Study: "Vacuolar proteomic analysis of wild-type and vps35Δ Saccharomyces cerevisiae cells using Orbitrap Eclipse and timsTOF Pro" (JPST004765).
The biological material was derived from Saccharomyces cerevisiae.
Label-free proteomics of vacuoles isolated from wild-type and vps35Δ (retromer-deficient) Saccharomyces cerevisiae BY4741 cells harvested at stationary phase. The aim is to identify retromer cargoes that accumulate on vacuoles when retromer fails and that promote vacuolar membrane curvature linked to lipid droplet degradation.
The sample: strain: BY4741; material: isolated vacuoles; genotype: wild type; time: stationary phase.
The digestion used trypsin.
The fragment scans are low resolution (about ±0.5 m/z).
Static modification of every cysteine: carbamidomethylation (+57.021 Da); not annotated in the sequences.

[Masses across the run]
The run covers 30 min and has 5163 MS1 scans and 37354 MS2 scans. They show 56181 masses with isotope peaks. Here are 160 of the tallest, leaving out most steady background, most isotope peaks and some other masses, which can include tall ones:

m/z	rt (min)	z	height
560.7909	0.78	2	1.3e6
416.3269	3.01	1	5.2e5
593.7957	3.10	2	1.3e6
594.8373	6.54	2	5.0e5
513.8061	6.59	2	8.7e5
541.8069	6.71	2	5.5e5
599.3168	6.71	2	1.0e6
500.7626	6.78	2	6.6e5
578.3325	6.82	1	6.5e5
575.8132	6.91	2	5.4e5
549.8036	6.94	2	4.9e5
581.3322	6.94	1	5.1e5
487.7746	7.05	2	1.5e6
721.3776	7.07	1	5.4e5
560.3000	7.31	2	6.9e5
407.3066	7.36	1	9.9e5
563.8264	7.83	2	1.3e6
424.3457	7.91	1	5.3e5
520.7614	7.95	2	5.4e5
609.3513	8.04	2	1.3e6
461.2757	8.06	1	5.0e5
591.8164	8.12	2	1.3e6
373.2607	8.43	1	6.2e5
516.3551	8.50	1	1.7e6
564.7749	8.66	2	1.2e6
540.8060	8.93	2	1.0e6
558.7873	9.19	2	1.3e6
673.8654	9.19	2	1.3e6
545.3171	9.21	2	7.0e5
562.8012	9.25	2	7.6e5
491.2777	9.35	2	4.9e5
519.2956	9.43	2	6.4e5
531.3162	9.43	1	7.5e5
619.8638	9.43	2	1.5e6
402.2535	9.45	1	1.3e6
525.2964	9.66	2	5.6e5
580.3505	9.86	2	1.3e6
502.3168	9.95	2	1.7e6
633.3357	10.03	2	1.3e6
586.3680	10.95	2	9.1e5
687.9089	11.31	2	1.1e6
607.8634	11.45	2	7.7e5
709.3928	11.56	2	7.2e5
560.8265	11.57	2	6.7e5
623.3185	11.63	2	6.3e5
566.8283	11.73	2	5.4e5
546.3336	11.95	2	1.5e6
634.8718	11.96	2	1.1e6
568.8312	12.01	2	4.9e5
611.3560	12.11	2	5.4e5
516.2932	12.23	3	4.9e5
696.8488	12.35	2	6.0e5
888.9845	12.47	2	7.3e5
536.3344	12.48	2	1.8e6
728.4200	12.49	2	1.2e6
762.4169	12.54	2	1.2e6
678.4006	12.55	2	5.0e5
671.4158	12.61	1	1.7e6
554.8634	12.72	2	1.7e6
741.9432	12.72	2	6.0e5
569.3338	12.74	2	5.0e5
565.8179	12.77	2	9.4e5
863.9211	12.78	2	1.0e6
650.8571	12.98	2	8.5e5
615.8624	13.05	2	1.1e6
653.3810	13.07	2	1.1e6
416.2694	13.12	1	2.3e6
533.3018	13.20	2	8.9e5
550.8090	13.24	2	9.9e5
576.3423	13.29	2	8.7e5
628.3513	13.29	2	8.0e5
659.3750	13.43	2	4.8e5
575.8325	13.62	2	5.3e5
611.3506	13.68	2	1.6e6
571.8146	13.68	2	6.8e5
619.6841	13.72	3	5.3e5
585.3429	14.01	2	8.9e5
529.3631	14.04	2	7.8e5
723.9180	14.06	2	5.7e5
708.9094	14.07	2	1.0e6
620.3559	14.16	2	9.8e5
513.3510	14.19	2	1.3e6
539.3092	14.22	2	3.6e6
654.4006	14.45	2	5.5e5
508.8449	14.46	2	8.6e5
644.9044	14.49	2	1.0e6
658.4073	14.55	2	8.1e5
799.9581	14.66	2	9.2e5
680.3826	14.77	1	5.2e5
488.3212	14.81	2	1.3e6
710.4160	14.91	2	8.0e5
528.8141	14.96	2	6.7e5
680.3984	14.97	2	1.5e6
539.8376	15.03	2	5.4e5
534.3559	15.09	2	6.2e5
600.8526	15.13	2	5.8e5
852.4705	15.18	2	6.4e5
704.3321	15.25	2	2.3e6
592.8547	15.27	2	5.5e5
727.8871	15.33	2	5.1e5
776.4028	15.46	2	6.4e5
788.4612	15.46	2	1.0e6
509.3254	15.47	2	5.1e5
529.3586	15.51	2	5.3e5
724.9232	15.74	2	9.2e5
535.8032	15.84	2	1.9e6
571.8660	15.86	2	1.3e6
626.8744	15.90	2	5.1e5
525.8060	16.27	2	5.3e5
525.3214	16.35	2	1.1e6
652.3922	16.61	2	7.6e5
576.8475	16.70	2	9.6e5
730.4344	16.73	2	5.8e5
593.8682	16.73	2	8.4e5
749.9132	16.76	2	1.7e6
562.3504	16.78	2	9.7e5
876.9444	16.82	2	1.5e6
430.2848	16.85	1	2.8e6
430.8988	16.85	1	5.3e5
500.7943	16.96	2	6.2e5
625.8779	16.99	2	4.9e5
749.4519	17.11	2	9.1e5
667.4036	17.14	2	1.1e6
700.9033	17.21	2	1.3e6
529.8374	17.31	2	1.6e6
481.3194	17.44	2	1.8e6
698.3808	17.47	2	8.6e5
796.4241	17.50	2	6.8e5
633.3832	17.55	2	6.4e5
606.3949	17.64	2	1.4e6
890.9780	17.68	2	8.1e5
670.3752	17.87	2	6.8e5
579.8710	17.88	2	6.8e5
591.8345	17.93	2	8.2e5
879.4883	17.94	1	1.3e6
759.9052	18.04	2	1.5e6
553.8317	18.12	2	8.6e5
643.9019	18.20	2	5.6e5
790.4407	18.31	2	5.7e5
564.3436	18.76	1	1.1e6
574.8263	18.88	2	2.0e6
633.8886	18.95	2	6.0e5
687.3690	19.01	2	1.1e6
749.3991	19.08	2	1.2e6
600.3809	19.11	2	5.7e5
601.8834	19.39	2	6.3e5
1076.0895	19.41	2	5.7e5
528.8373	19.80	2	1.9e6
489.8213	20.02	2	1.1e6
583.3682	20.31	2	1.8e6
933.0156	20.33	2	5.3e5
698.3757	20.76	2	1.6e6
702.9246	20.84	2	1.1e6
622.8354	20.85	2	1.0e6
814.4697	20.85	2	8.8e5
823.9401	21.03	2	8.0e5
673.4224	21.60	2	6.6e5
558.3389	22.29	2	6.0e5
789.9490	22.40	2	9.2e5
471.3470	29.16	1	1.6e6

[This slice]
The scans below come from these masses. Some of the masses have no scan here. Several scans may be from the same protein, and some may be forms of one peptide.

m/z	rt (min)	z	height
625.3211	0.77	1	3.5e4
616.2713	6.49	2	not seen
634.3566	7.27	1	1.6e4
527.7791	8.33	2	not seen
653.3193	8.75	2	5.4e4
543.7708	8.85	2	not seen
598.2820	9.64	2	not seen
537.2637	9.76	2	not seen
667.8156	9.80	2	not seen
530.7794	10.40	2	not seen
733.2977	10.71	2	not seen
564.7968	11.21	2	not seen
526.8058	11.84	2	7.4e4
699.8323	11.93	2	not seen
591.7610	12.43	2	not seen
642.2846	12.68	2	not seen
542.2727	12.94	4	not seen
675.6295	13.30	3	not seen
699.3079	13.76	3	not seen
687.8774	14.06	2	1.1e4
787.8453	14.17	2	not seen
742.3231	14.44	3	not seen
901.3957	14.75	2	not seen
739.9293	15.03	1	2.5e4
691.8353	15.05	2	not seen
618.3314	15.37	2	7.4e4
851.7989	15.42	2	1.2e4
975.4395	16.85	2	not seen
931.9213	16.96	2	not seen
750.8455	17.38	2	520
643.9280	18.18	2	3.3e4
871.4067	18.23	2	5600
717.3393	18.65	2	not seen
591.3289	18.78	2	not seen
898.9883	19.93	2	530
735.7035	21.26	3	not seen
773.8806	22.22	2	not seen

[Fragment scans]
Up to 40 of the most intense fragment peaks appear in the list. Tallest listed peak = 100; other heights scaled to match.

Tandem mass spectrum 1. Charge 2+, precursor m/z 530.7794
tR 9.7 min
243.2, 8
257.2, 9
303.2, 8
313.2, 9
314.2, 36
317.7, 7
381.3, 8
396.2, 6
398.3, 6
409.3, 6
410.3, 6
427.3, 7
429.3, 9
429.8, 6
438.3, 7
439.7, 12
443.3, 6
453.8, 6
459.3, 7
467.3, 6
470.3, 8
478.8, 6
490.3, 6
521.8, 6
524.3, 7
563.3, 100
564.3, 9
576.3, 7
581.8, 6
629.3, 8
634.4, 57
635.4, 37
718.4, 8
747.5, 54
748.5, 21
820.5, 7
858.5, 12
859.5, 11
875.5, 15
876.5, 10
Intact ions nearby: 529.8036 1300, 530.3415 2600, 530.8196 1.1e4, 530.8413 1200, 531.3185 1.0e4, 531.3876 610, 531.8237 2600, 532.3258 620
Match: NAQLAPYQR - confident
From: Carboxypeptidase Y (PRC1, P00729)
Assignments: 303.2 y2, 563.3 y4, 634.4 y5, 317.7 y5^2, 747.5 y6, 875.5 y7, 438.3 y7^2, 314.2 b3, 427.3 b4, 409.3 b4-H2O, 410.3 b4-NH3, 470.3 a5, 858.5 y7-NH3 or a8, 521.8 precursor-H2O^2, 564.3 y4 13C, 748.5 y6 13C, 876.5 y7 13C

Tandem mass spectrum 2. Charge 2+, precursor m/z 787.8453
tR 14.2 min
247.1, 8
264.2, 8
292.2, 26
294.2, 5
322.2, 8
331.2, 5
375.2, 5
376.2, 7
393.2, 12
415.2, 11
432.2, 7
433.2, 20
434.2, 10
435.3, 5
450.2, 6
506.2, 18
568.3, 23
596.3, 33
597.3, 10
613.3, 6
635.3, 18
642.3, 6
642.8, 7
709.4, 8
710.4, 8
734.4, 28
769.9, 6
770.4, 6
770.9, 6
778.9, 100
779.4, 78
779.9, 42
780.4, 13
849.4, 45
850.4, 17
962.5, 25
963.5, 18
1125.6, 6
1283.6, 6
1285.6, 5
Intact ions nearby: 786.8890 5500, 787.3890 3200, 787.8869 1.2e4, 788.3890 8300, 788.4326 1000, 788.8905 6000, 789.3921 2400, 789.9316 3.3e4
Match: QYTGYLDVEDEDK - confident
From: Carboxypeptidase Y (PRC1, P00729)
Assignments: 506.2 y4, 635.3 y5, 734.4 y6, 849.4 y7, 962.5 y8, 1125.6 y9, 1283.6 y11, 642.3 y11^2, 292.2 b2, 393.2 b3, 450.2 b4, 613.3 b5, 375.2 b3-H2O, 376.2 b3-NH3, 432.2 b4-H2O, 433.2 b4-NH3, 596.3 b5-NH3, 709.4 b6-NH3, 264.2 a2, 1285.6 a11, 778.9 precursor-H2O^2, 597.3 b5-NH3 13C, 850.4 y7 13C, 963.5 y8 13C

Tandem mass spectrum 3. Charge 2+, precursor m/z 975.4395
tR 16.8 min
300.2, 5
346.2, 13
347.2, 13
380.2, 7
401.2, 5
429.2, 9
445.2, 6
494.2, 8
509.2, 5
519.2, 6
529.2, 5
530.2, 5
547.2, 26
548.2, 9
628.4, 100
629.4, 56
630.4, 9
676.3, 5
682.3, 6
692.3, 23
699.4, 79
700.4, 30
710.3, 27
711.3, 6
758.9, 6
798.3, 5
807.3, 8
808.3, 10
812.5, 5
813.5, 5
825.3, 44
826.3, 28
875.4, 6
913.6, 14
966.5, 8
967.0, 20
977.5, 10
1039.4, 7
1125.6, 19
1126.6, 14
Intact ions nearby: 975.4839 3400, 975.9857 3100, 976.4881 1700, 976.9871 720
Match: SNDETYDPDTLAPALDGR - probable
From: Vacuolar amino acid transporter 1 (AVT1, P47082)
Assignments: 347.2 y3, 628.4 y6, 699.4 y7, 812.5 y8, 913.6 y9, 1125.6 y11, 547.2 b5, 710.3 b6, 825.3 b7, 300.2 b3-NH3, 429.2 b4-NH3, 529.2 b5-H2O, 530.2 b5-NH3, 692.3 b6-H2O, 807.3 b7-H2O, 808.3 b7-NH3, 519.2 a5, 966.5 precursor-H2O^2, 548.2 b5 13C, 700.4 y7 13C, 711.3 b6 13C, 826.3 b7 13C, 1126.6 y11 13C

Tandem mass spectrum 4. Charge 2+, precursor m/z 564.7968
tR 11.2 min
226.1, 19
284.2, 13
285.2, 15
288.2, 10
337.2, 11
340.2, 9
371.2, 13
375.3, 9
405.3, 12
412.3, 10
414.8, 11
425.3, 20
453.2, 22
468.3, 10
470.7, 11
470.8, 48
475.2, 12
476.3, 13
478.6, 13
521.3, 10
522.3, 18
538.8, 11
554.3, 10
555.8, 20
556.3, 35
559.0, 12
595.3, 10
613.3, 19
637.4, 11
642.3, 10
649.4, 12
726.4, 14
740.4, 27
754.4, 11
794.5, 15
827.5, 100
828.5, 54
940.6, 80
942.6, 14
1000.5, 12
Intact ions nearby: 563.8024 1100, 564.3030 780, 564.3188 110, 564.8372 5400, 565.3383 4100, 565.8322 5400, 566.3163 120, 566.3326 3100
Match: STLSDHIIDK - confident
From: Autophagy-related protein 39 (ATG39, Q06159)
Assignments: 375.3 y3, 740.4 y6, 827.5 y7, 940.6 y8, 470.8 y8^2, 521.3 y9^2, 754.4 b7, 284.2 b3-H2O, 371.2 b4-H2O, 555.8 precursor-H2O^2, 828.5 y7 13C

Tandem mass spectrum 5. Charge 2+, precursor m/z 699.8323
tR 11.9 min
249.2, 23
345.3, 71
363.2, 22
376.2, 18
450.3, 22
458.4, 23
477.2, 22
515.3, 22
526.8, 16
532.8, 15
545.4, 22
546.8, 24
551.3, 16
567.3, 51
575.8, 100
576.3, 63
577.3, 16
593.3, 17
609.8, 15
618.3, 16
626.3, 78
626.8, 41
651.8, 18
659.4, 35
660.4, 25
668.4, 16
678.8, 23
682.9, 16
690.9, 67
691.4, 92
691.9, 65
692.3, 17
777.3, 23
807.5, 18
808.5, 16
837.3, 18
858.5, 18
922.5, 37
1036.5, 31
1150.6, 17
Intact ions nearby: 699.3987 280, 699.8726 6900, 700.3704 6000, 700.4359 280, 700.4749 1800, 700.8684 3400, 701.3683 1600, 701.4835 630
Match: FTNNDM[+15.9949]DSIVVK - confident
From: Vacuolar amino acid transporter 1 (AVT1, P47082)
Assignments: 345.3 y3, 458.4 y4, 545.4 y5, 660.4 y6, 807.5 y7, 922.5 y8, 1036.5 y9, 1150.6 y10, 575.8 y10^2, 626.3 y11^2, 249.2 b2, 363.2 b3, 477.2 b4, 837.3 b7-NH3, 690.9 precursor-H2O^2

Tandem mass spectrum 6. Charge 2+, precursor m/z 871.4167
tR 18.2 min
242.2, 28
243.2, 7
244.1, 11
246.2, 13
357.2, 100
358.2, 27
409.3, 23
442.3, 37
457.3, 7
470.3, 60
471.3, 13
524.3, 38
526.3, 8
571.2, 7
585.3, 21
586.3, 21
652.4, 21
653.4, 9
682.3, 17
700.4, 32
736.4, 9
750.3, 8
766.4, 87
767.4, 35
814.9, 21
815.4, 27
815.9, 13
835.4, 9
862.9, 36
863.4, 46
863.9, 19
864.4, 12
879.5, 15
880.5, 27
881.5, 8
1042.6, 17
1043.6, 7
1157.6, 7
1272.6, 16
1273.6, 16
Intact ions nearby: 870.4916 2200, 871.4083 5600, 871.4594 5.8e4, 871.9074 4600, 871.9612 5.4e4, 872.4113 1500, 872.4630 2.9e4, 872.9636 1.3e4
Match: LQDIDDYLNQDYVK - confident
From: Carboxypeptidase Y (PRC1, P00729)
Assignments: 246.2 y2, 409.3 y3, 524.3 y4, 652.4 y5, 766.4 y6, 879.5 y7, 1042.6 y8, 1157.6 y9, 1272.6 y10, 814.9 y13^2, 242.2 b2, 357.2 b3, 470.3 b4, 585.3 b5, 700.4 b6, 863.4 b7, 682.3 b6-H2O, 442.3 a4, 835.4 a7, 358.2 b3 13C, 471.3 b4 13C, 653.4 y5 13C, 767.4 y6 13C, 1043.6 y8 13C, 1273.6 y10 13C

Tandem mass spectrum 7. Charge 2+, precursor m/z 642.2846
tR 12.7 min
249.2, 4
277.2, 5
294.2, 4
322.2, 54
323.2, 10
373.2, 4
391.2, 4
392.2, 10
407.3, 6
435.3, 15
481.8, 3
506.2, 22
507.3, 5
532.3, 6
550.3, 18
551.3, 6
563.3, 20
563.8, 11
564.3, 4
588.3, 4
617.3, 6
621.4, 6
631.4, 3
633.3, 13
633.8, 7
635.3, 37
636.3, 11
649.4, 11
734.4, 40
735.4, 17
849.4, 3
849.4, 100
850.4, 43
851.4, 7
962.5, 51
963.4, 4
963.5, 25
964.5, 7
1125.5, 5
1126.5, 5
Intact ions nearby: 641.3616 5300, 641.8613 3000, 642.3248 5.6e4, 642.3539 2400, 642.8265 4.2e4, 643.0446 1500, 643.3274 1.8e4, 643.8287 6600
Against scan 2, this peptide measures about 291.12 Da lighter. Shared peaks include that scan's y4, y5, y6, y7, y8 and y9. Shifted by that mass: scan 2's b5 to 322.2 (b3 here).
Match: TGYLDVEDEDK - confident
From: Carboxypeptidase Y (PRC1, P00729)
Assignments: 391.2 y3, 506.2 y4, 635.3 y5, 734.4 y6, 849.4 y7, 962.5 y8, 481.8 y8^2, 1125.5 y9, 563.3 y9^2, 322.2 b3, 435.3 b4, 550.3 b5, 649.4 b6, 373.2 y3-H2O, 617.3 y5-H2O, 532.3 b5-H2O, 631.4 b6-H2O, 294.2 a3, 407.3 a4, 621.4 a6, 633.3 precursor-H2O^2, 507.3 y4 13C, 551.3 b5 13C, 636.3 y5 13C, 735.4 y6 13C, 850.4 y7 13C, 963.4 y8 13C, 1126.5 y9 13C

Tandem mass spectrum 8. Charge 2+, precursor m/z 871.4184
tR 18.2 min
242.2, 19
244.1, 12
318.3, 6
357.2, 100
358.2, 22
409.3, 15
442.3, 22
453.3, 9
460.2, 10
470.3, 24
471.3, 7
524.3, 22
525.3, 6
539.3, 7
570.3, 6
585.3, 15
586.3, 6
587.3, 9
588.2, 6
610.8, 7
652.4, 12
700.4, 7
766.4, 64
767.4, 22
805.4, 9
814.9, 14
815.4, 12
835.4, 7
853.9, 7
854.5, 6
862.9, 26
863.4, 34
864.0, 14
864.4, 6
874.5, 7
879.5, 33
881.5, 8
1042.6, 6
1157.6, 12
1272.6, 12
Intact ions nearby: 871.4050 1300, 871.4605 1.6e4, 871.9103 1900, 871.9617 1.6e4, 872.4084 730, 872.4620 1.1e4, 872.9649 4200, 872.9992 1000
Same precursor as scan 6 and at about the same time. Recurring here: that scan's y4, y5, y6, y7, y8, y9, y10 and y13^2.
Match: LQDIDDYLNQDYVK - confident
From: Carboxypeptidase Y (PRC1, P00729)
Assignments: 409.3 y3, 524.3 y4, 652.4 y5, 766.4 y6, 879.5 y7, 1042.6 y8, 1157.6 y9, 1272.6 y10, 814.9 y13^2, 242.2 b2, 357.2 b3, 470.3 b4, 585.3 b5, 700.4 b6, 863.4 b7, 570.3 y9-H2O^2, 453.3 b4-NH3, 442.3 a4, 835.4 a7, 358.2 b3 13C, 471.3 b4 13C, 525.3 y4 13C, 586.3 b5 13C, 767.4 y6 13C

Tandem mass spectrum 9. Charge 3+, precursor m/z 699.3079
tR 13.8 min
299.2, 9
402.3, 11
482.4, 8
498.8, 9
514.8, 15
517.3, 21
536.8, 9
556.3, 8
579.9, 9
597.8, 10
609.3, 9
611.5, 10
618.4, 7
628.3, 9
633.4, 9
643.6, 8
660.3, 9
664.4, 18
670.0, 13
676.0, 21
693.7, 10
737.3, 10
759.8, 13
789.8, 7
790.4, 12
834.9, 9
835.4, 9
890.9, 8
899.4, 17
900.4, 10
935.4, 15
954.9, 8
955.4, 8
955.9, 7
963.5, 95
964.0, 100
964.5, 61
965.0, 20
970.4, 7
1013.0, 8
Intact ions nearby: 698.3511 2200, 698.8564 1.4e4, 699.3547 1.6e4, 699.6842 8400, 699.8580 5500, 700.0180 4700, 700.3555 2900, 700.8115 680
Match: AVGAEVDHYESCNFDINR - probable
From: Carboxypeptidase Y (PRC1, P00729)
Assignments: 402.3 y3, 517.3 y4, 664.4 y5, 834.9 y13^2, 899.4 y14^2, 963.5 y16^2, 1013.0 y17^2, 676.0 y17^3, 299.2 b4, 579.9 b11^2, 790.4 b14^2, 693.7 precursor-H2O^3

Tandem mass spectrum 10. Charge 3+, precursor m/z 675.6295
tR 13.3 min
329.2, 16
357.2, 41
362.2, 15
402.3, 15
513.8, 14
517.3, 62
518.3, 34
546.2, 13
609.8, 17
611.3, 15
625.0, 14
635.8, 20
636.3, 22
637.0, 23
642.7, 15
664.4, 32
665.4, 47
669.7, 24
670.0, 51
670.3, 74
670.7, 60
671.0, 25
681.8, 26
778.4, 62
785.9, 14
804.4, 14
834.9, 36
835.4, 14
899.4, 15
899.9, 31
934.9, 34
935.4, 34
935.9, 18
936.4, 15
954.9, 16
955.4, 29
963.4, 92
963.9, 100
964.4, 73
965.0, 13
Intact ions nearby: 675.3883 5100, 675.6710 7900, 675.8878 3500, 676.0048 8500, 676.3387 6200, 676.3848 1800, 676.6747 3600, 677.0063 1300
Relative to scan 9, the neutral mass is about 71.04 Da lighter. Shared peaks include scan 9's y3, y4, y5, y13^2, y14^2 and y16^2.
Match: VGAEVDHYESCNFDINR - confident
From: Carboxypeptidase Y (PRC1, P00729)
Assignments: 402.3 y3, 517.3 y4, 664.4 y5, 778.4 y6, 834.9 y13^2, 899.4 y14^2, 934.9 y15^2, 963.4 y16^2, 357.2 b4, 329.2 a4, 670.0 precursor-H2O^3

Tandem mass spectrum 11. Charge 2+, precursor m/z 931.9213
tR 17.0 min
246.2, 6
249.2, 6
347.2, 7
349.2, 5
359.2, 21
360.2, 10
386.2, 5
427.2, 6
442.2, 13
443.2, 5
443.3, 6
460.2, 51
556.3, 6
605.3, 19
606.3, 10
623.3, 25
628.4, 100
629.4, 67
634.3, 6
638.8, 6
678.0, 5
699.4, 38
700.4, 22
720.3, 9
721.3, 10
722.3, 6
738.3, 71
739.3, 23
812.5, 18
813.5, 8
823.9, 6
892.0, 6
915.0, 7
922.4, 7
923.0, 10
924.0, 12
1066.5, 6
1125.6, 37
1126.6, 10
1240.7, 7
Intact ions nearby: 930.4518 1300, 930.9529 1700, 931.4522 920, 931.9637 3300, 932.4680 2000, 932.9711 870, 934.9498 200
Against scan 3, the neutral mass is about 87.04 Da lighter. Recurring here: that scan's y3, y6, y7, y8 and y11. Moved by the same mass: that scan's b6 to 623.3 (b5 here), b7 to 738.3 (b6 here).
Match: NDETYDPDTLAPALDGR - confident
From: Vacuolar amino acid transporter 1 (AVT1, P47082)
Assignments: 347.2 y3, 628.4 y6, 699.4 y7, 812.5 y8, 1125.6 y11, 1240.7 y12, 359.2 b3, 623.3 b5, 738.3 b6, 442.2 b4-H2O, 605.3 b5-H2O, 720.3 b6-H2O, 721.3 b6-NH3, 922.4 a8, 460.2 b4 or y4, 923.0 precursor-H2O^2, 700.4 y7 13C, 739.3 b6 13C, 813.5 y8 13C, 1126.6 y11 13C

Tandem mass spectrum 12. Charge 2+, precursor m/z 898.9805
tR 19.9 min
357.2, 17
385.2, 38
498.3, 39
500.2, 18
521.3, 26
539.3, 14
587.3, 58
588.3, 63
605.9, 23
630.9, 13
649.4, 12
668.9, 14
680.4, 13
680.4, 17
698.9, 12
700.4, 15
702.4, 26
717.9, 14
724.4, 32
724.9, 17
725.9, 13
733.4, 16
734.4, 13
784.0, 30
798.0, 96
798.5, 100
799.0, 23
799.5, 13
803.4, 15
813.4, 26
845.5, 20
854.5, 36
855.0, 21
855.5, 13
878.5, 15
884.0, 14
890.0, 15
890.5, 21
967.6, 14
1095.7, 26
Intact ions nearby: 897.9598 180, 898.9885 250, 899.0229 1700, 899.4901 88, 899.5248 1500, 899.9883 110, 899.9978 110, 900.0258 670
Match: QGPVRPFIVTDPSAELA - probable
From: Dolichyl-phosphate-mannose--protein mannosyltransferase 1 (PMT1, P33775)
Assignments: 587.3 y6, 702.4 y7, 803.4 y8, 1095.7 b10, 798.0 b15^2, 854.5 b16^2, 521.3 b5-NH3, 878.5 b8-NH3, 890.0 precursor-H2O^2

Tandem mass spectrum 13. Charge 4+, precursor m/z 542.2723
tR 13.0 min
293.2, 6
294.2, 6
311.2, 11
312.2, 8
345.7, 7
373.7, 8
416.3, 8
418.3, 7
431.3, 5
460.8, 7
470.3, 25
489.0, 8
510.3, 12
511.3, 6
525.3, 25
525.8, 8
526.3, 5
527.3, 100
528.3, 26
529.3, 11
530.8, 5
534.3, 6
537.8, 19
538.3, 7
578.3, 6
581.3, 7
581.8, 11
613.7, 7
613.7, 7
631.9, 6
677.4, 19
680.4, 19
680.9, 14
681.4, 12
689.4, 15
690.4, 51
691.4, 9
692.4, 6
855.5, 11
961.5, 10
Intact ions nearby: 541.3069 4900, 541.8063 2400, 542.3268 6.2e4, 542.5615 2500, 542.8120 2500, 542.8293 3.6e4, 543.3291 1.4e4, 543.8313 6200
Match: AVVIDDPPLRQTPEPFDEQ - possible
From: Actin-related protein 5 (ARP5, P53946), if the peptide is right
Assignments: 538.3 y4, 680.4 y11^2, 460.8 b9^2, 470.3 a5, 537.8 precursor-H2O^4

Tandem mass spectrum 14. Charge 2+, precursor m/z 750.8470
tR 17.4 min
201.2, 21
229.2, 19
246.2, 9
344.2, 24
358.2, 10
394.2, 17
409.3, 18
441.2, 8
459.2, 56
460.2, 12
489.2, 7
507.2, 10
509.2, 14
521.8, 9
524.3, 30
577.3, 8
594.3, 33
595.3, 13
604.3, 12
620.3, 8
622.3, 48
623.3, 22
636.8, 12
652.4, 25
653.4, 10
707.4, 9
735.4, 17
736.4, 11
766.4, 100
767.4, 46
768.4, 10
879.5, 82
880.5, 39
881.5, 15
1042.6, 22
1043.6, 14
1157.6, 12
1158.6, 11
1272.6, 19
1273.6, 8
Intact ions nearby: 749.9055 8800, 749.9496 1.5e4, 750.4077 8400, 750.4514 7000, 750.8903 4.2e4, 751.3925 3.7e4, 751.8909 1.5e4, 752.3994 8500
Against scan 6, this peptide measures about 241.14 Da lighter. The peaks in common include scan 6's y3, y4, y5, y6, y7, y8, y9 and y10. Moved by the same mass: that scan's b4 to 229.2 (b2 here), b5 to 344.2 (b3 here), b6 to 459.2 (b4 here), b7 to 622.3 (b5 here).
Match: DIDDYLNQDYVK - confident
From: Carboxypeptidase Y (PRC1, P00729)
Assignments: 246.2 y2, 409.3 y3, 524.3 y4, 652.4 y5, 766.4 y6, 879.5 y7, 1042.6 y8, 521.8 y8^2, 1157.6 y9, 1272.6 y10, 636.8 y10^2, 229.2 b2, 344.2 b3, 459.2 b4, 622.3 b5, 735.4 b6, 489.2 b8^2, 507.2 y4-NH3, 441.2 b4-H2O, 604.3 b5-H2O, 201.2 a2, 594.3 a5, 707.4 a6, 460.2 b4 13C, 623.3 b5 13C, 653.4 y5 13C, 767.4 y6 13C, 880.5 y7 13C, 1043.6 y8 13C, 1158.6 y9 13C, 1273.6 y10 13C

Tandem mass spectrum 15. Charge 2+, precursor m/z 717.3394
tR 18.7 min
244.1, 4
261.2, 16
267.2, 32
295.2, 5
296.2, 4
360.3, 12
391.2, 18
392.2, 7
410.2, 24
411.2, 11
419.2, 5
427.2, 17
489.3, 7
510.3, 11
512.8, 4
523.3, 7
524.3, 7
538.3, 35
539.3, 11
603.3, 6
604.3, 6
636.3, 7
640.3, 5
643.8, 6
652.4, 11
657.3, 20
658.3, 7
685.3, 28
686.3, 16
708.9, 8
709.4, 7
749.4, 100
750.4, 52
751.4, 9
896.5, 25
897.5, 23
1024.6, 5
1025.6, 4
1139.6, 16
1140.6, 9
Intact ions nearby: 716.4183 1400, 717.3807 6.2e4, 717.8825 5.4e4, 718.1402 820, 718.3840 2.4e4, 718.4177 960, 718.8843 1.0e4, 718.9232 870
Match: FFDQFPEYVNK - confident
From: Carboxypeptidase Y (PRC1, P00729)
Assignments: 261.2 y2, 360.3 y3, 523.3 y4, 652.4 y5, 749.4 y6, 896.5 y7, 1024.6 y8, 512.8 y8^2, 1139.6 y9, 643.8 y10^2, 295.2 b2, 410.2 b3, 538.3 b4, 685.3 b5, 244.1 y2-NH3, 267.2 a2, 510.3 a4, 657.3 a5, 539.3 b4 13C, 686.3 b5 13C, 750.4 y6 13C, 1025.6 y8 13C, 1140.6 y9 13C

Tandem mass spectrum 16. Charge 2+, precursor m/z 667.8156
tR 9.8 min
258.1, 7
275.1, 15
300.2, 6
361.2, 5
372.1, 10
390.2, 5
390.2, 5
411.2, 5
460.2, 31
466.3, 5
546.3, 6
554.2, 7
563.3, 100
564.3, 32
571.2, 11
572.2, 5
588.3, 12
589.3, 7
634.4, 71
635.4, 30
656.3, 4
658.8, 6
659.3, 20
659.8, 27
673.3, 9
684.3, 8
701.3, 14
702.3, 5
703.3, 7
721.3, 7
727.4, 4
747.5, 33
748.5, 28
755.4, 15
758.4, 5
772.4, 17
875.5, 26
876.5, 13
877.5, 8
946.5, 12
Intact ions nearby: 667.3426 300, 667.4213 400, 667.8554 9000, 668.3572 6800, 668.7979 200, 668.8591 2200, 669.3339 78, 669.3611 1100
Against scan 1, the neutral mass is about 274.07 Da heavier. Shared peaks include that scan's y4, y5, y6 and y7. Shifted by that mass: that scan's b3 to 588.3 (b5 here), b4 to 701.3 (b6 here).
Match: CNNAQLAPYQR - confident
From: Carboxypeptidase Y (PRC1, P00729)
Assignments: 466.3 y3, 563.3 y4, 634.4 y5, 747.5 y6, 875.5 y7, 946.5 y8, 275.1 b2, 460.2 b4, 588.3 b5, 701.3 b6, 772.4 b7, 546.3 y4-NH3, 258.1 b2-NH3, 372.1 b3-NH3, 571.2 b5-NH3, 684.3 b6-NH3, 755.4 b7-NH3, 361.2 a3, 673.3 a6, 658.8 precursor-H2O^2, 564.3 y4 13C, 572.2 b5-NH3 13C, 635.4 y5 13C, 702.3 b6 13C, 876.5 y7 13C

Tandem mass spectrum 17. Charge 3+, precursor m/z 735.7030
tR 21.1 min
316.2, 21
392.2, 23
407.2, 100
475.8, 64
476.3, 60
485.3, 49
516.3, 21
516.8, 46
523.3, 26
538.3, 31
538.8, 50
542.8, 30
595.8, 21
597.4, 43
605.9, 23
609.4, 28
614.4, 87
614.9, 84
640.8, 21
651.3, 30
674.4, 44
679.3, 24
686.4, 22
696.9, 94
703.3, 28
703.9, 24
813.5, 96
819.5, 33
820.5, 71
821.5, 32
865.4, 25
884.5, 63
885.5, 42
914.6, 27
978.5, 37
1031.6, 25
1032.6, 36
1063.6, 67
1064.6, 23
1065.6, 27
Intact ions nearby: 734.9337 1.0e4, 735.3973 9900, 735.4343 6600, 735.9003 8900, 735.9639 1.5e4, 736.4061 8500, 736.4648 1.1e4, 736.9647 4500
Match: GESYAGHYIPVFASEILSHK - probable
From: Carboxypeptidase Y (PRC1, P00729)
Assignments: 597.4 y5, 813.5 y7, 884.5 y8, 1031.6 y9, 516.3 y9^2, 614.4 y11^2, 865.4 b8, 978.5 b9, 538.3 b10^2, 696.9 b13^2, 1065.6 y19-H2O^2, 885.5 y8 13C

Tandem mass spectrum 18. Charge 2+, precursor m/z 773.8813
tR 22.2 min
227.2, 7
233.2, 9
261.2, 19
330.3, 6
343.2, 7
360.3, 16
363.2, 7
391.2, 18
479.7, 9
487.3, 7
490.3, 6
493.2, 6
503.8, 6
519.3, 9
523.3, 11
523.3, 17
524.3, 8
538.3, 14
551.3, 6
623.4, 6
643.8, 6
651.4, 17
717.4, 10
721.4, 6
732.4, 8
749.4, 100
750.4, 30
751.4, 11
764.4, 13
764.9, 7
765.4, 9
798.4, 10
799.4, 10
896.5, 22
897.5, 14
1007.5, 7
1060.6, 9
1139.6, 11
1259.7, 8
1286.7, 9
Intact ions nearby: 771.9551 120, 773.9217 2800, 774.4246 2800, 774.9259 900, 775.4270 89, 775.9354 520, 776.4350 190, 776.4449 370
Relative to scan 15, the neutral mass is about 113.08 Da heavier. Shared peaks include that scan's y3, y6, y7, y9 and y10^2. Shifted by that mass: that scan's b4 to 651.4 (b5 here), b5 to 798.4 (b6 here).
Match: LFFDQFPEYVNK - confident
From: Carboxypeptidase Y (PRC1, P00729)
Assignments: 360.3 y3, 749.4 y6, 896.5 y7, 1139.6 y9, 643.8 y10^2, 717.4 y11^2, 651.4 b5, 798.4 b6, 343.2 y3-NH3, 732.4 y6-NH3, 503.8 y8-H2O^2, 391.2 b3-NH3, 233.2 a2, 623.4 a5, 261.2 y2 or b2, 523.3 b4 or y4, 1286.7 y10 or b10, 764.9 precursor-H2O^2, 750.4 y6 13C, 897.5 y7 13C

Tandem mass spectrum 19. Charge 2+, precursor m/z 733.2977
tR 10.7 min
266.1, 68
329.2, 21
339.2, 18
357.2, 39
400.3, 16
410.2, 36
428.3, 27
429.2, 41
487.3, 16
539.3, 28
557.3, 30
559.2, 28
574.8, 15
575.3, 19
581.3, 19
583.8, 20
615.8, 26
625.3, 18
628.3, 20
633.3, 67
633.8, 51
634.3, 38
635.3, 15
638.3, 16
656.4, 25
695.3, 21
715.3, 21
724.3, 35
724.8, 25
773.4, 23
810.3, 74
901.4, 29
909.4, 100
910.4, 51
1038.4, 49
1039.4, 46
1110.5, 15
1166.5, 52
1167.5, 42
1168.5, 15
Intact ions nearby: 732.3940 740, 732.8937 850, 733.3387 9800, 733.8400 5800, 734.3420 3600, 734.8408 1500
Match: EAVGAEVDHYESC - confident
From: Carboxypeptidase Y (PRC1, P00729)
Assignments: 266.1 y2, 695.3 y5, 810.3 y6, 909.4 y7, 1038.4 y8, 1166.5 y10, 583.8 y10^2, 633.3 y11^2, 357.2 b4, 428.3 b5, 557.3 b6, 656.4 b7, 574.8 y10-H2O^2, 339.2 b4-H2O, 410.2 b5-H2O, 539.3 b6-H2O, 638.3 b7-H2O, 329.2 a4, 400.3 a5, 628.3 a7, 724.3 precursor-H2O^2, 910.4 y7 13C, 1167.5 y10 13C

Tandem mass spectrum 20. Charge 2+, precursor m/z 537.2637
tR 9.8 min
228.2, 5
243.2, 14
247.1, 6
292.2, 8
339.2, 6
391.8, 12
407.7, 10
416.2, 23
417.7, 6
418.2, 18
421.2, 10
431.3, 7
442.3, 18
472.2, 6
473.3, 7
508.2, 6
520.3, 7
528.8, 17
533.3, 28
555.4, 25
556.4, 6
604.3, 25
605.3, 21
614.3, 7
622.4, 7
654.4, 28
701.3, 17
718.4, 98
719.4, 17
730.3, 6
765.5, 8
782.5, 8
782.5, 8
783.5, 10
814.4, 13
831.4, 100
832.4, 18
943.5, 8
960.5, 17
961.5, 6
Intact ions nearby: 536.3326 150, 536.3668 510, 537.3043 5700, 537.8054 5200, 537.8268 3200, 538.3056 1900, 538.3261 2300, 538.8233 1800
Match: IELNADNER - confident
From: Vacuolar amino acid transporter 1 (AVT1, P47082)
Assignments: 418.2 y3, 533.3 y4, 604.3 y5, 718.4 y6, 831.4 y7, 416.2 y7^2, 960.5 y8, 243.2 b2, 701.3 y6-NH3, 814.4 y7-NH3, 943.5 y8-NH3, 339.2 b3-NH3, 442.3 a4, 719.4 y6 13C, 832.4 y7 13C, 961.5 y8 13C

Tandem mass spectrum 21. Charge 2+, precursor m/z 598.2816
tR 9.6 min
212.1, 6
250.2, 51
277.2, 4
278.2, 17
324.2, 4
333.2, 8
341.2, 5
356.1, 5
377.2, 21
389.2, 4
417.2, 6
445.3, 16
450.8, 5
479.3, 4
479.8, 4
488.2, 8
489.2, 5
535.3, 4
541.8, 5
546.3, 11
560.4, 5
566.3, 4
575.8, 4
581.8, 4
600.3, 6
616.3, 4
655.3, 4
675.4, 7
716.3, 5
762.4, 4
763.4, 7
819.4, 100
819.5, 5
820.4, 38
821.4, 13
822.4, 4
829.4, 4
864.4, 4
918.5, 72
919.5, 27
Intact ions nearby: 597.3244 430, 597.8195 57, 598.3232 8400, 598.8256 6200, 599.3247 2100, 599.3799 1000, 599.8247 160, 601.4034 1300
Match: NYVGSDDLQGK - confident
From: Hydroxymethylglutaryl-CoA synthase (ERG13, P54839)
Assignments: 445.3 y4, 560.4 y5, 675.4 y6, 762.4 y7, 819.4 y8, 918.5 y9, 278.2 b2, 377.2 b3, 864.4 b8, 417.2 b4-NH3, 250.2 a2, 919.5 y9 13C

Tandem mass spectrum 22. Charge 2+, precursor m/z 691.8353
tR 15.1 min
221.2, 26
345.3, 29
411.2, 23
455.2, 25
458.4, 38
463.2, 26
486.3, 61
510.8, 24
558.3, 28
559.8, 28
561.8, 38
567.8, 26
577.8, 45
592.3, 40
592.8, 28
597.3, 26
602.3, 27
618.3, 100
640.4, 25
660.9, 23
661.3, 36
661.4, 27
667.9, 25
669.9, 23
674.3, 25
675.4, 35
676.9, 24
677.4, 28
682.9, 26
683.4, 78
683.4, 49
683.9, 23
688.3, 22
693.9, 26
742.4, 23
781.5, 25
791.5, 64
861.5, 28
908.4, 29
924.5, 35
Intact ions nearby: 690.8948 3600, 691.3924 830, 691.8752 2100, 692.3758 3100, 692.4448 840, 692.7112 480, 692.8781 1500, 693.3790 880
Compared with scan 5, this peptide measures about 15.99 Da lighter. Shared peaks include scan 5's y3 and y4. Moved by the same mass, divided by the ion's charge: that scan's y7 to 791.5, y10^2 to 567.8, y11^2 to 618.3.
Match: FTNNDMDSIVVK - confident
From: Vacuolar amino acid transporter 1 (AVT1, P47082)
Assignments: 345.3 y3, 458.4 y4, 791.5 y7, 510.8 y9^2, 567.8 y10^2, 618.3 y11^2, 592.3 b5, 908.4 b8-NH3, 221.2 a2, 682.9 precursor-H2O^2

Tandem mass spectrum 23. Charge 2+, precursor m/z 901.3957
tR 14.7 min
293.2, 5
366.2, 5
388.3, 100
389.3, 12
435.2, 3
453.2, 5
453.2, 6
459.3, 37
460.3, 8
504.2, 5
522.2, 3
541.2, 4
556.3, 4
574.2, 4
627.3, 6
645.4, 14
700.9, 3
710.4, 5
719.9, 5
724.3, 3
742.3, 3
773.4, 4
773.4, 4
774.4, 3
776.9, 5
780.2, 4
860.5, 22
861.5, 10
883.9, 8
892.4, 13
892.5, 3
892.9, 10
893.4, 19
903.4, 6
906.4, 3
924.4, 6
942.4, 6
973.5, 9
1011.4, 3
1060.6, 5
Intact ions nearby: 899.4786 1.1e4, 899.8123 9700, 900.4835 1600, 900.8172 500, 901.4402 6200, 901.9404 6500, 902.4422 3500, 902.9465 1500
Match: SYDSSSDSLSQWAPSGK - confident
From: Autophagy-related protein 39 (ATG39, Q06159)
Assignments: 388.3 y4, 459.3 y5, 645.4 y6, 773.4 y7, 860.5 y8, 973.5 y9, 1060.6 y10, 366.2 b3, 453.2 b4, 627.3 b6, 742.3 b7, 942.4 b9, 435.2 b4-H2O, 522.2 b5-H2O, 724.3 b7-H2O, 924.4 b9-H2O, 1011.4 b10-H2O, 892.4 precursor-H2O^2, 389.3 y4 13C, 460.3 y5 13C, 861.5 y8 13C

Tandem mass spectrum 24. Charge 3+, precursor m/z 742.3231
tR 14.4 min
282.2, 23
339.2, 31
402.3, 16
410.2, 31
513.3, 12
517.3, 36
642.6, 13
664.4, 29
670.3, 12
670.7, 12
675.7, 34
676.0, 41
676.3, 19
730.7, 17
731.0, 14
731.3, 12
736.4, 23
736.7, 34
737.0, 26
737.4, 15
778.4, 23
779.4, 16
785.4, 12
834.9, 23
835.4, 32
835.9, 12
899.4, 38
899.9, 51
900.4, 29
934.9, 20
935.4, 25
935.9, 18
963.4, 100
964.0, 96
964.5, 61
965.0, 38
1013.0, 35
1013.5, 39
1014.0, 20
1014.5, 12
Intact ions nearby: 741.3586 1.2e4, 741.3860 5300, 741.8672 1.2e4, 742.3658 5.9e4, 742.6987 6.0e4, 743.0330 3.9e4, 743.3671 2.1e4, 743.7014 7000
Relative to scan 9, the neutral mass is about 129.05 Da heavier. Shared peaks include scan 9's y3, y4, y5, y13^2, y14^2, y16^2, y17^2 and y17^3.
Match: EAVGAEVDHYESCNFDINR - confident
From: Carboxypeptidase Y (PRC1, P00729)
Assignments: 402.3 y3, 517.3 y4, 664.4 y5, 778.4 y6, 513.3 y8^2, 785.4 y12^2, 834.9 y13^2, 899.4 y14^2, 934.9 y15^2, 963.4 y16^2, 642.6 y16^3, 1013.0 y17^2, 676.0 y17^3, 282.2 b3-H2O, 339.2 b4-H2O, 410.2 b5-H2O, 736.7 precursor-H2O^3

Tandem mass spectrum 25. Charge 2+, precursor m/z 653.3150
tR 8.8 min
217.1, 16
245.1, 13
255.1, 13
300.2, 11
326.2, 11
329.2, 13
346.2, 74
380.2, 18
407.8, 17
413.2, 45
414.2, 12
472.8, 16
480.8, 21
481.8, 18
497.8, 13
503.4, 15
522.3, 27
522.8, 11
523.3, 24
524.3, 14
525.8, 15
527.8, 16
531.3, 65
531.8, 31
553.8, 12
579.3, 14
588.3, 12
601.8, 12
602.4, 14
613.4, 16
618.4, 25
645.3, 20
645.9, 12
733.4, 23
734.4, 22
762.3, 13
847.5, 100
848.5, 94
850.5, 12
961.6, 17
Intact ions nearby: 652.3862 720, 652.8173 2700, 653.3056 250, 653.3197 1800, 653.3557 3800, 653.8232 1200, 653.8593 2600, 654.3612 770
Match: DETINDDSLRK - confident
From: Protein MLP1 (MLP1, Q02455)
Assignments: 503.4 y4, 618.4 y5, 733.4 y6, 847.5 y7, 480.8 y8^2, 531.3 y9^2, 245.1 b2, 346.2 b3, 217.1 a2

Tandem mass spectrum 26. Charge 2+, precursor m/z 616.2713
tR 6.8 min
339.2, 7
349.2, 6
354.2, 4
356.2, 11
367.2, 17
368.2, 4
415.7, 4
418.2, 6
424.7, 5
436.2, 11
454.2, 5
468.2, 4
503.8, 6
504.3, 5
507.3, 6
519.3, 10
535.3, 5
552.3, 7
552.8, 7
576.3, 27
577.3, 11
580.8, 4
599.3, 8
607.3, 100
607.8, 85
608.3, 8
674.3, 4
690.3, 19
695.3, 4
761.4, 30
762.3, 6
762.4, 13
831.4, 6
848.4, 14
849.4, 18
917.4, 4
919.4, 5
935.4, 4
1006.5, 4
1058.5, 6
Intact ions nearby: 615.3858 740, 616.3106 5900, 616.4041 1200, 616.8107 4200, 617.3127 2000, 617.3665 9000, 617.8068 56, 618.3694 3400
Match: QPASSANGYEAH - confident
From: Increased sodium tolerance protein 2 (IST2, P38250)
Assignments: 356.2 y3, 519.3 y4, 576.3 y5, 690.3 y6, 761.4 y7, 848.4 y8, 424.7 y8^2, 935.4 y9, 468.2 y9^2, 1006.5 y10, 503.8 y10^2, 552.3 y11^2, 339.2 y3-NH3, 831.4 y8-NH3, 917.4 y9-H2O, 367.2 b4-NH3, 454.2 b5-NH3, 695.3 b8-H2O, 1058.5 b11-H2O, 607.3 precursor-H2O^2, 368.2 b4-NH3 13C, 577.3 y5 13C, 762.3 y7 13C

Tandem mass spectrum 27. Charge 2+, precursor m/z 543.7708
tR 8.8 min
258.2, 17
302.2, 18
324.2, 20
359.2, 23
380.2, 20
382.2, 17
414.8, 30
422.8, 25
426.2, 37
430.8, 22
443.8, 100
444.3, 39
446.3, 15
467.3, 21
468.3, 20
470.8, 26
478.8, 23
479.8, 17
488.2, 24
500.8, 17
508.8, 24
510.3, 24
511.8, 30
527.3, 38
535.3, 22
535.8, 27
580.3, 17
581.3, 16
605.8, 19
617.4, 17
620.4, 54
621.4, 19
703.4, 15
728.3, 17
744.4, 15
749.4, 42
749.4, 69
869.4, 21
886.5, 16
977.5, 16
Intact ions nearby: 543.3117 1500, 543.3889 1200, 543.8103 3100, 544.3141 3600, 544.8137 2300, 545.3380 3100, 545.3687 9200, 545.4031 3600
Match: SIHENFPSR - confident
From: Protein NSG2 (NSG2, P53898)
Assignments: 359.2 y3, 620.4 y5, 749.4 y6, 886.5 y7, 443.8 y7^2, 467.3 b4, 728.3 b6, 869.4 y7-NH3, 621.4 y5 13C

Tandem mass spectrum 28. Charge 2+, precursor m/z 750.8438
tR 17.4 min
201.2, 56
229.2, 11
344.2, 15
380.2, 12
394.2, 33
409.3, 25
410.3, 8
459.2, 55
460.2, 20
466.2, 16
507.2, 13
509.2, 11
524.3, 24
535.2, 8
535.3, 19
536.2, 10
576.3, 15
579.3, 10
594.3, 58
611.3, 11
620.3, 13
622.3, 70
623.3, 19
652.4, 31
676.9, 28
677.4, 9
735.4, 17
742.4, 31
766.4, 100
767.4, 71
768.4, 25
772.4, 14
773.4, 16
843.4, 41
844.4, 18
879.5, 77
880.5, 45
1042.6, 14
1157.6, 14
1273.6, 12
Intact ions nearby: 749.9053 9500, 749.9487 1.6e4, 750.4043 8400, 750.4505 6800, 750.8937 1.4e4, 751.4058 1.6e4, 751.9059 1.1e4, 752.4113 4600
The same precursor as scan 14 and at about the same time. The peaks in common include scan 14's b6, y3, y4, y5, y6, y7, y8 and y9.
Match: DIDDYLNQDYVK - confident
From: Carboxypeptidase Y (PRC1, P00729)
Assignments: 409.3 y3, 524.3 y4, 652.4 y5, 766.4 y6, 879.5 y7, 1042.6 y8, 1157.6 y9, 579.3 y9^2, 229.2 b2, 344.2 b3, 459.2 b4, 622.3 b5, 735.4 b6, 507.2 y4-NH3, 201.2 a2, 594.3 a5, 410.3 y3 13C, 460.2 b4 13C, 623.3 b5 13C, 880.5 y7 13C

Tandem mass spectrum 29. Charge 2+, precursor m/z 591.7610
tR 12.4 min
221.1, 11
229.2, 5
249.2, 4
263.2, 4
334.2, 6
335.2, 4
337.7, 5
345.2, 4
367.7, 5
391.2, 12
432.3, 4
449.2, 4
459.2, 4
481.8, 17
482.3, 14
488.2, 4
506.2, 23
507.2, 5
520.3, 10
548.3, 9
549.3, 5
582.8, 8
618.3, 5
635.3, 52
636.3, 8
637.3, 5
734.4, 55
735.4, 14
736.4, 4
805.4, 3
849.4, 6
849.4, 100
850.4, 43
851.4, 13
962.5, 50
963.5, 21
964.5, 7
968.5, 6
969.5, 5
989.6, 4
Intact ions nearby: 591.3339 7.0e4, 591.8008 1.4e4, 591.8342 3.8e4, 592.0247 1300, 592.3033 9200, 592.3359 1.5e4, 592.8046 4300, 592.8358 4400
Compared with scan 7, this peptide measures about 101.05 Da lighter. The peaks in common include that scan's y3, y4, y5, y6, y7, y8 and y8^2. Shifted by that mass: that scan's b3 to 221.1 (b2 here), b4 to 334.2 (b3 here), b5 to 449.2 (b4 here), b6 to 548.3 (b5 here).
Match: GYLDVEDEDK - confident
From: Carboxypeptidase Y (PRC1, P00729)
Assignments: 391.2 y3, 506.2 y4, 635.3 y5, 734.4 y6, 367.7 y6^2, 849.4 y7, 962.5 y8, 481.8 y8^2, 221.1 b2, 334.2 b3, 449.2 b4, 548.3 b5, 488.2 y4-H2O, 618.3 y5-NH3, 432.3 b4-NH3, 520.3 a5, 582.8 precursor-H2O^2, 507.2 y4 13C, 636.3 y5 13C, 735.4 y6 13C, 850.4 y7 13C, 963.5 y8 13C

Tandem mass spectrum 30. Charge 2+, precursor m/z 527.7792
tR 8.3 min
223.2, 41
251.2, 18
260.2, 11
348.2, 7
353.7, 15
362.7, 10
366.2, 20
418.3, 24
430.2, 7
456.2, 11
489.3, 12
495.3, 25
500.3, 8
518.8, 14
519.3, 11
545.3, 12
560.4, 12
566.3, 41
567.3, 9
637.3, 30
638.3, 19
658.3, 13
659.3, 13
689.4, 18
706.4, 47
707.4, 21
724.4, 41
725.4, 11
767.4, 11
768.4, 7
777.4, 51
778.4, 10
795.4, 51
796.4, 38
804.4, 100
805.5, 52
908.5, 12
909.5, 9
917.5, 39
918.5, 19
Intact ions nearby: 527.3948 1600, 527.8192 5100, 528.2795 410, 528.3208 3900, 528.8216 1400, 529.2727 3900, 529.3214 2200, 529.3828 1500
Match: HIDEAASAIK - confident
From: Vacuolar amino acid transporter 1 (AVT1, P47082)
Assignments: 260.2 y2, 418.3 y4, 489.3 y5, 560.4 y6, 689.4 y7, 804.4 y8, 917.5 y9, 251.2 b2, 366.2 b3, 495.3 b4, 566.3 b5, 637.3 b6, 724.4 b7, 362.7 b7^2, 795.4 b8, 908.5 b9, 348.2 b3-H2O, 706.4 b7-H2O, 777.4 b8-H2O, 223.2 a2, 767.4 a8, 518.8 precursor-H2O^2, 567.3 b5 13C, 707.4 b7-H2O 13C, 725.4 b7 13C, 778.4 b8-H2O 13C, 805.5 y8 13C, 909.5 b9 13C, 918.5 y9 13C

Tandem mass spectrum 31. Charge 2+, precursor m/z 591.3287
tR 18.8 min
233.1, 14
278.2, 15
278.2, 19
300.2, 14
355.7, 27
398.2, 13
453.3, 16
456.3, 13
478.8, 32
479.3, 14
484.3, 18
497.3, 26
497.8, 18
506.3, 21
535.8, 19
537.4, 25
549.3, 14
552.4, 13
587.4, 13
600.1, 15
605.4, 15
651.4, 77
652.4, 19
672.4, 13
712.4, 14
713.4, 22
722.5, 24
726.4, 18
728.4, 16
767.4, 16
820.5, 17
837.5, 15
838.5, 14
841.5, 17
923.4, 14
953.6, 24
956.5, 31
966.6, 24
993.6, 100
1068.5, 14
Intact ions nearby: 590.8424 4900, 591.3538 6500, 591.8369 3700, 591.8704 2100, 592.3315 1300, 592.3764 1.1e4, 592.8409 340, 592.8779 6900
Match: IPQNVVADVGIG - confident
From: Dolichyl-phosphate-mannose--protein mannosyltransferase 1 (PMT1, P33775)
Assignments: 1068.5 y11, 453.3 b4, 552.4 b5, 651.4 b6, 722.5 b7, 837.5 b8, 993.6 b10, 953.6 y10-H2O, 820.5 b8-NH3, 652.4 b6 13C

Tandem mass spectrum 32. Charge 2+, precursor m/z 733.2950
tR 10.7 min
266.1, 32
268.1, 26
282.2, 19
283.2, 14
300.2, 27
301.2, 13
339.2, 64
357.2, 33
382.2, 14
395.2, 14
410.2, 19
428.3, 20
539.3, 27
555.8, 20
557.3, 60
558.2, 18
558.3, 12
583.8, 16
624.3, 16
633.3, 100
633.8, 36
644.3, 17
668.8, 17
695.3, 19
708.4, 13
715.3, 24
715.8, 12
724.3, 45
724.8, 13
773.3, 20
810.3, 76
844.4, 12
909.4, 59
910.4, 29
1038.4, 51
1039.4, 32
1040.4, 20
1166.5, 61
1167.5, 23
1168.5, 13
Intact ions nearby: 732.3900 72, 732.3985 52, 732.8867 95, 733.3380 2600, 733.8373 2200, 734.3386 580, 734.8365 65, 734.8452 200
The same precursor as scan 19 and at about the same time. The peaks in common include that scan's y2, y5, y6, y7, y8, y10, y10^2 and y11^2.
Match: EAVGAEVDHYESC - confident
From: Carboxypeptidase Y (PRC1, P00729)
Assignments: 266.1 y2, 395.2 y3, 558.2 y4, 695.3 y5, 810.3 y6, 909.4 y7, 1038.4 y8, 1166.5 y10, 583.8 y10^2, 633.3 y11^2, 668.8 y12^2, 300.2 b3, 357.2 b4, 428.3 b5, 557.3 b6, 644.3 b12^2, 624.3 y11-H2O^2, 282.2 b3-H2O, 339.2 b4-H2O, 410.2 b5-H2O, 539.3 b6-H2O, 724.3 precursor-H2O^2, 910.4 y7 13C, 1039.4 y8 13C, 1167.5 y10 13C

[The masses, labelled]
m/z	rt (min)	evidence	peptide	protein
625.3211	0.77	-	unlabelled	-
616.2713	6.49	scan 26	QPASSANGYEAH	IST2
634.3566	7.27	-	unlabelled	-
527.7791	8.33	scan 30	HIDEAASAIK	AVT1
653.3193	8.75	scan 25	DETINDDSLRK	MLP1
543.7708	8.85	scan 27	SIHENFPSR	NSG2
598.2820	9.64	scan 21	NYVGSDDLQGK	ERG13
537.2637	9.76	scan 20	IELNADNER	AVT1
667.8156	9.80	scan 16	CNNAQLAPYQR	PRC1
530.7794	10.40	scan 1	NAQLAPYQR	PRC1
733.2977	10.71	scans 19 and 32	EAVGAEVDHYESC	PRC1
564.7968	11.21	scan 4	STLSDHIIDK	ATG39
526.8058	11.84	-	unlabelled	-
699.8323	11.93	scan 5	FTNNDM[+15.9949]DSIVVK	AVT1
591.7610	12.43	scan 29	GYLDVEDEDK	PRC1
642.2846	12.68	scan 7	TGYLDVEDEDK	PRC1
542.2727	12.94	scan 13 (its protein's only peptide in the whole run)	AVVIDDPPLRQTPEPFDEQ (uncertain)	ARP5, if the peptide is right (rests on one peptide)
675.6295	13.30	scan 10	VGAEVDHYESCNFDINR	PRC1
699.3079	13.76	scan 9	AVGAEVDHYESCNFDINR	PRC1
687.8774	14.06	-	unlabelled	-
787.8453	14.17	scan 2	QYTGYLDVEDEDK	PRC1
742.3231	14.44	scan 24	EAVGAEVDHYESCNFDINR	PRC1
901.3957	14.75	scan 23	SYDSSSDSLSQWAPSGK	ATG39
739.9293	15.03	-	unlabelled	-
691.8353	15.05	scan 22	FTNNDMDSIVVK	AVT1
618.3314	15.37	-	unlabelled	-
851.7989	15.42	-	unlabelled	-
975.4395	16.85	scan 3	SNDETYDPDTLAPALDGR	AVT1
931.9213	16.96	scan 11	NDETYDPDTLAPALDGR	AVT1
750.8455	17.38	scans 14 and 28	DIDDYLNQDYVK	PRC1
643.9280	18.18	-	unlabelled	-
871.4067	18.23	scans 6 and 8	LQDIDDYLNQDYVK	PRC1
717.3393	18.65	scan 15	FFDQFPEYVNK	PRC1
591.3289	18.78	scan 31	IPQNVVADVGIG	PMT1
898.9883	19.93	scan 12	QGPVRPFIVTDPSAELA	PMT1
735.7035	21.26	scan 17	GESYAGHYIPVFASEILSHK	PRC1
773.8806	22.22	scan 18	LFFDQFPEYVNK	PRC1

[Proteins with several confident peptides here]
- Scans 1, 2, 6, 7, 8, 9, 10, 14, 15, 16, 17, 18, 19, 24, 28, 29 and 32: 14 peptides of Carboxypeptidase Y (PRC1, P00729). These scans cover residues 127-139, 236-247, 255-274, 351-361 and 383-415 of its 532 residues.
- Scans 3, 5, 11, 20, 22 and 30: 5 peptides of Vacuolar amino acid transporter 1 (AVT1, P47082). These scans cover residues 81-89, 95-112, 180-191 and 503-512 of its 602 residues.
- Scans 4 and 23: 2 peptides of Autophagy-related protein 39 (ATG39, Q06159). These scans cover residues 126-135 and 201-217 of its 398 residues.
- Scans 12 and 31: 2 peptides of Dolichyl-phosphate-mannose--protein mannosyltransferase 1 (PMT1, P33775). These scans cover residues 23-39 and 319-330 of its 817 residues.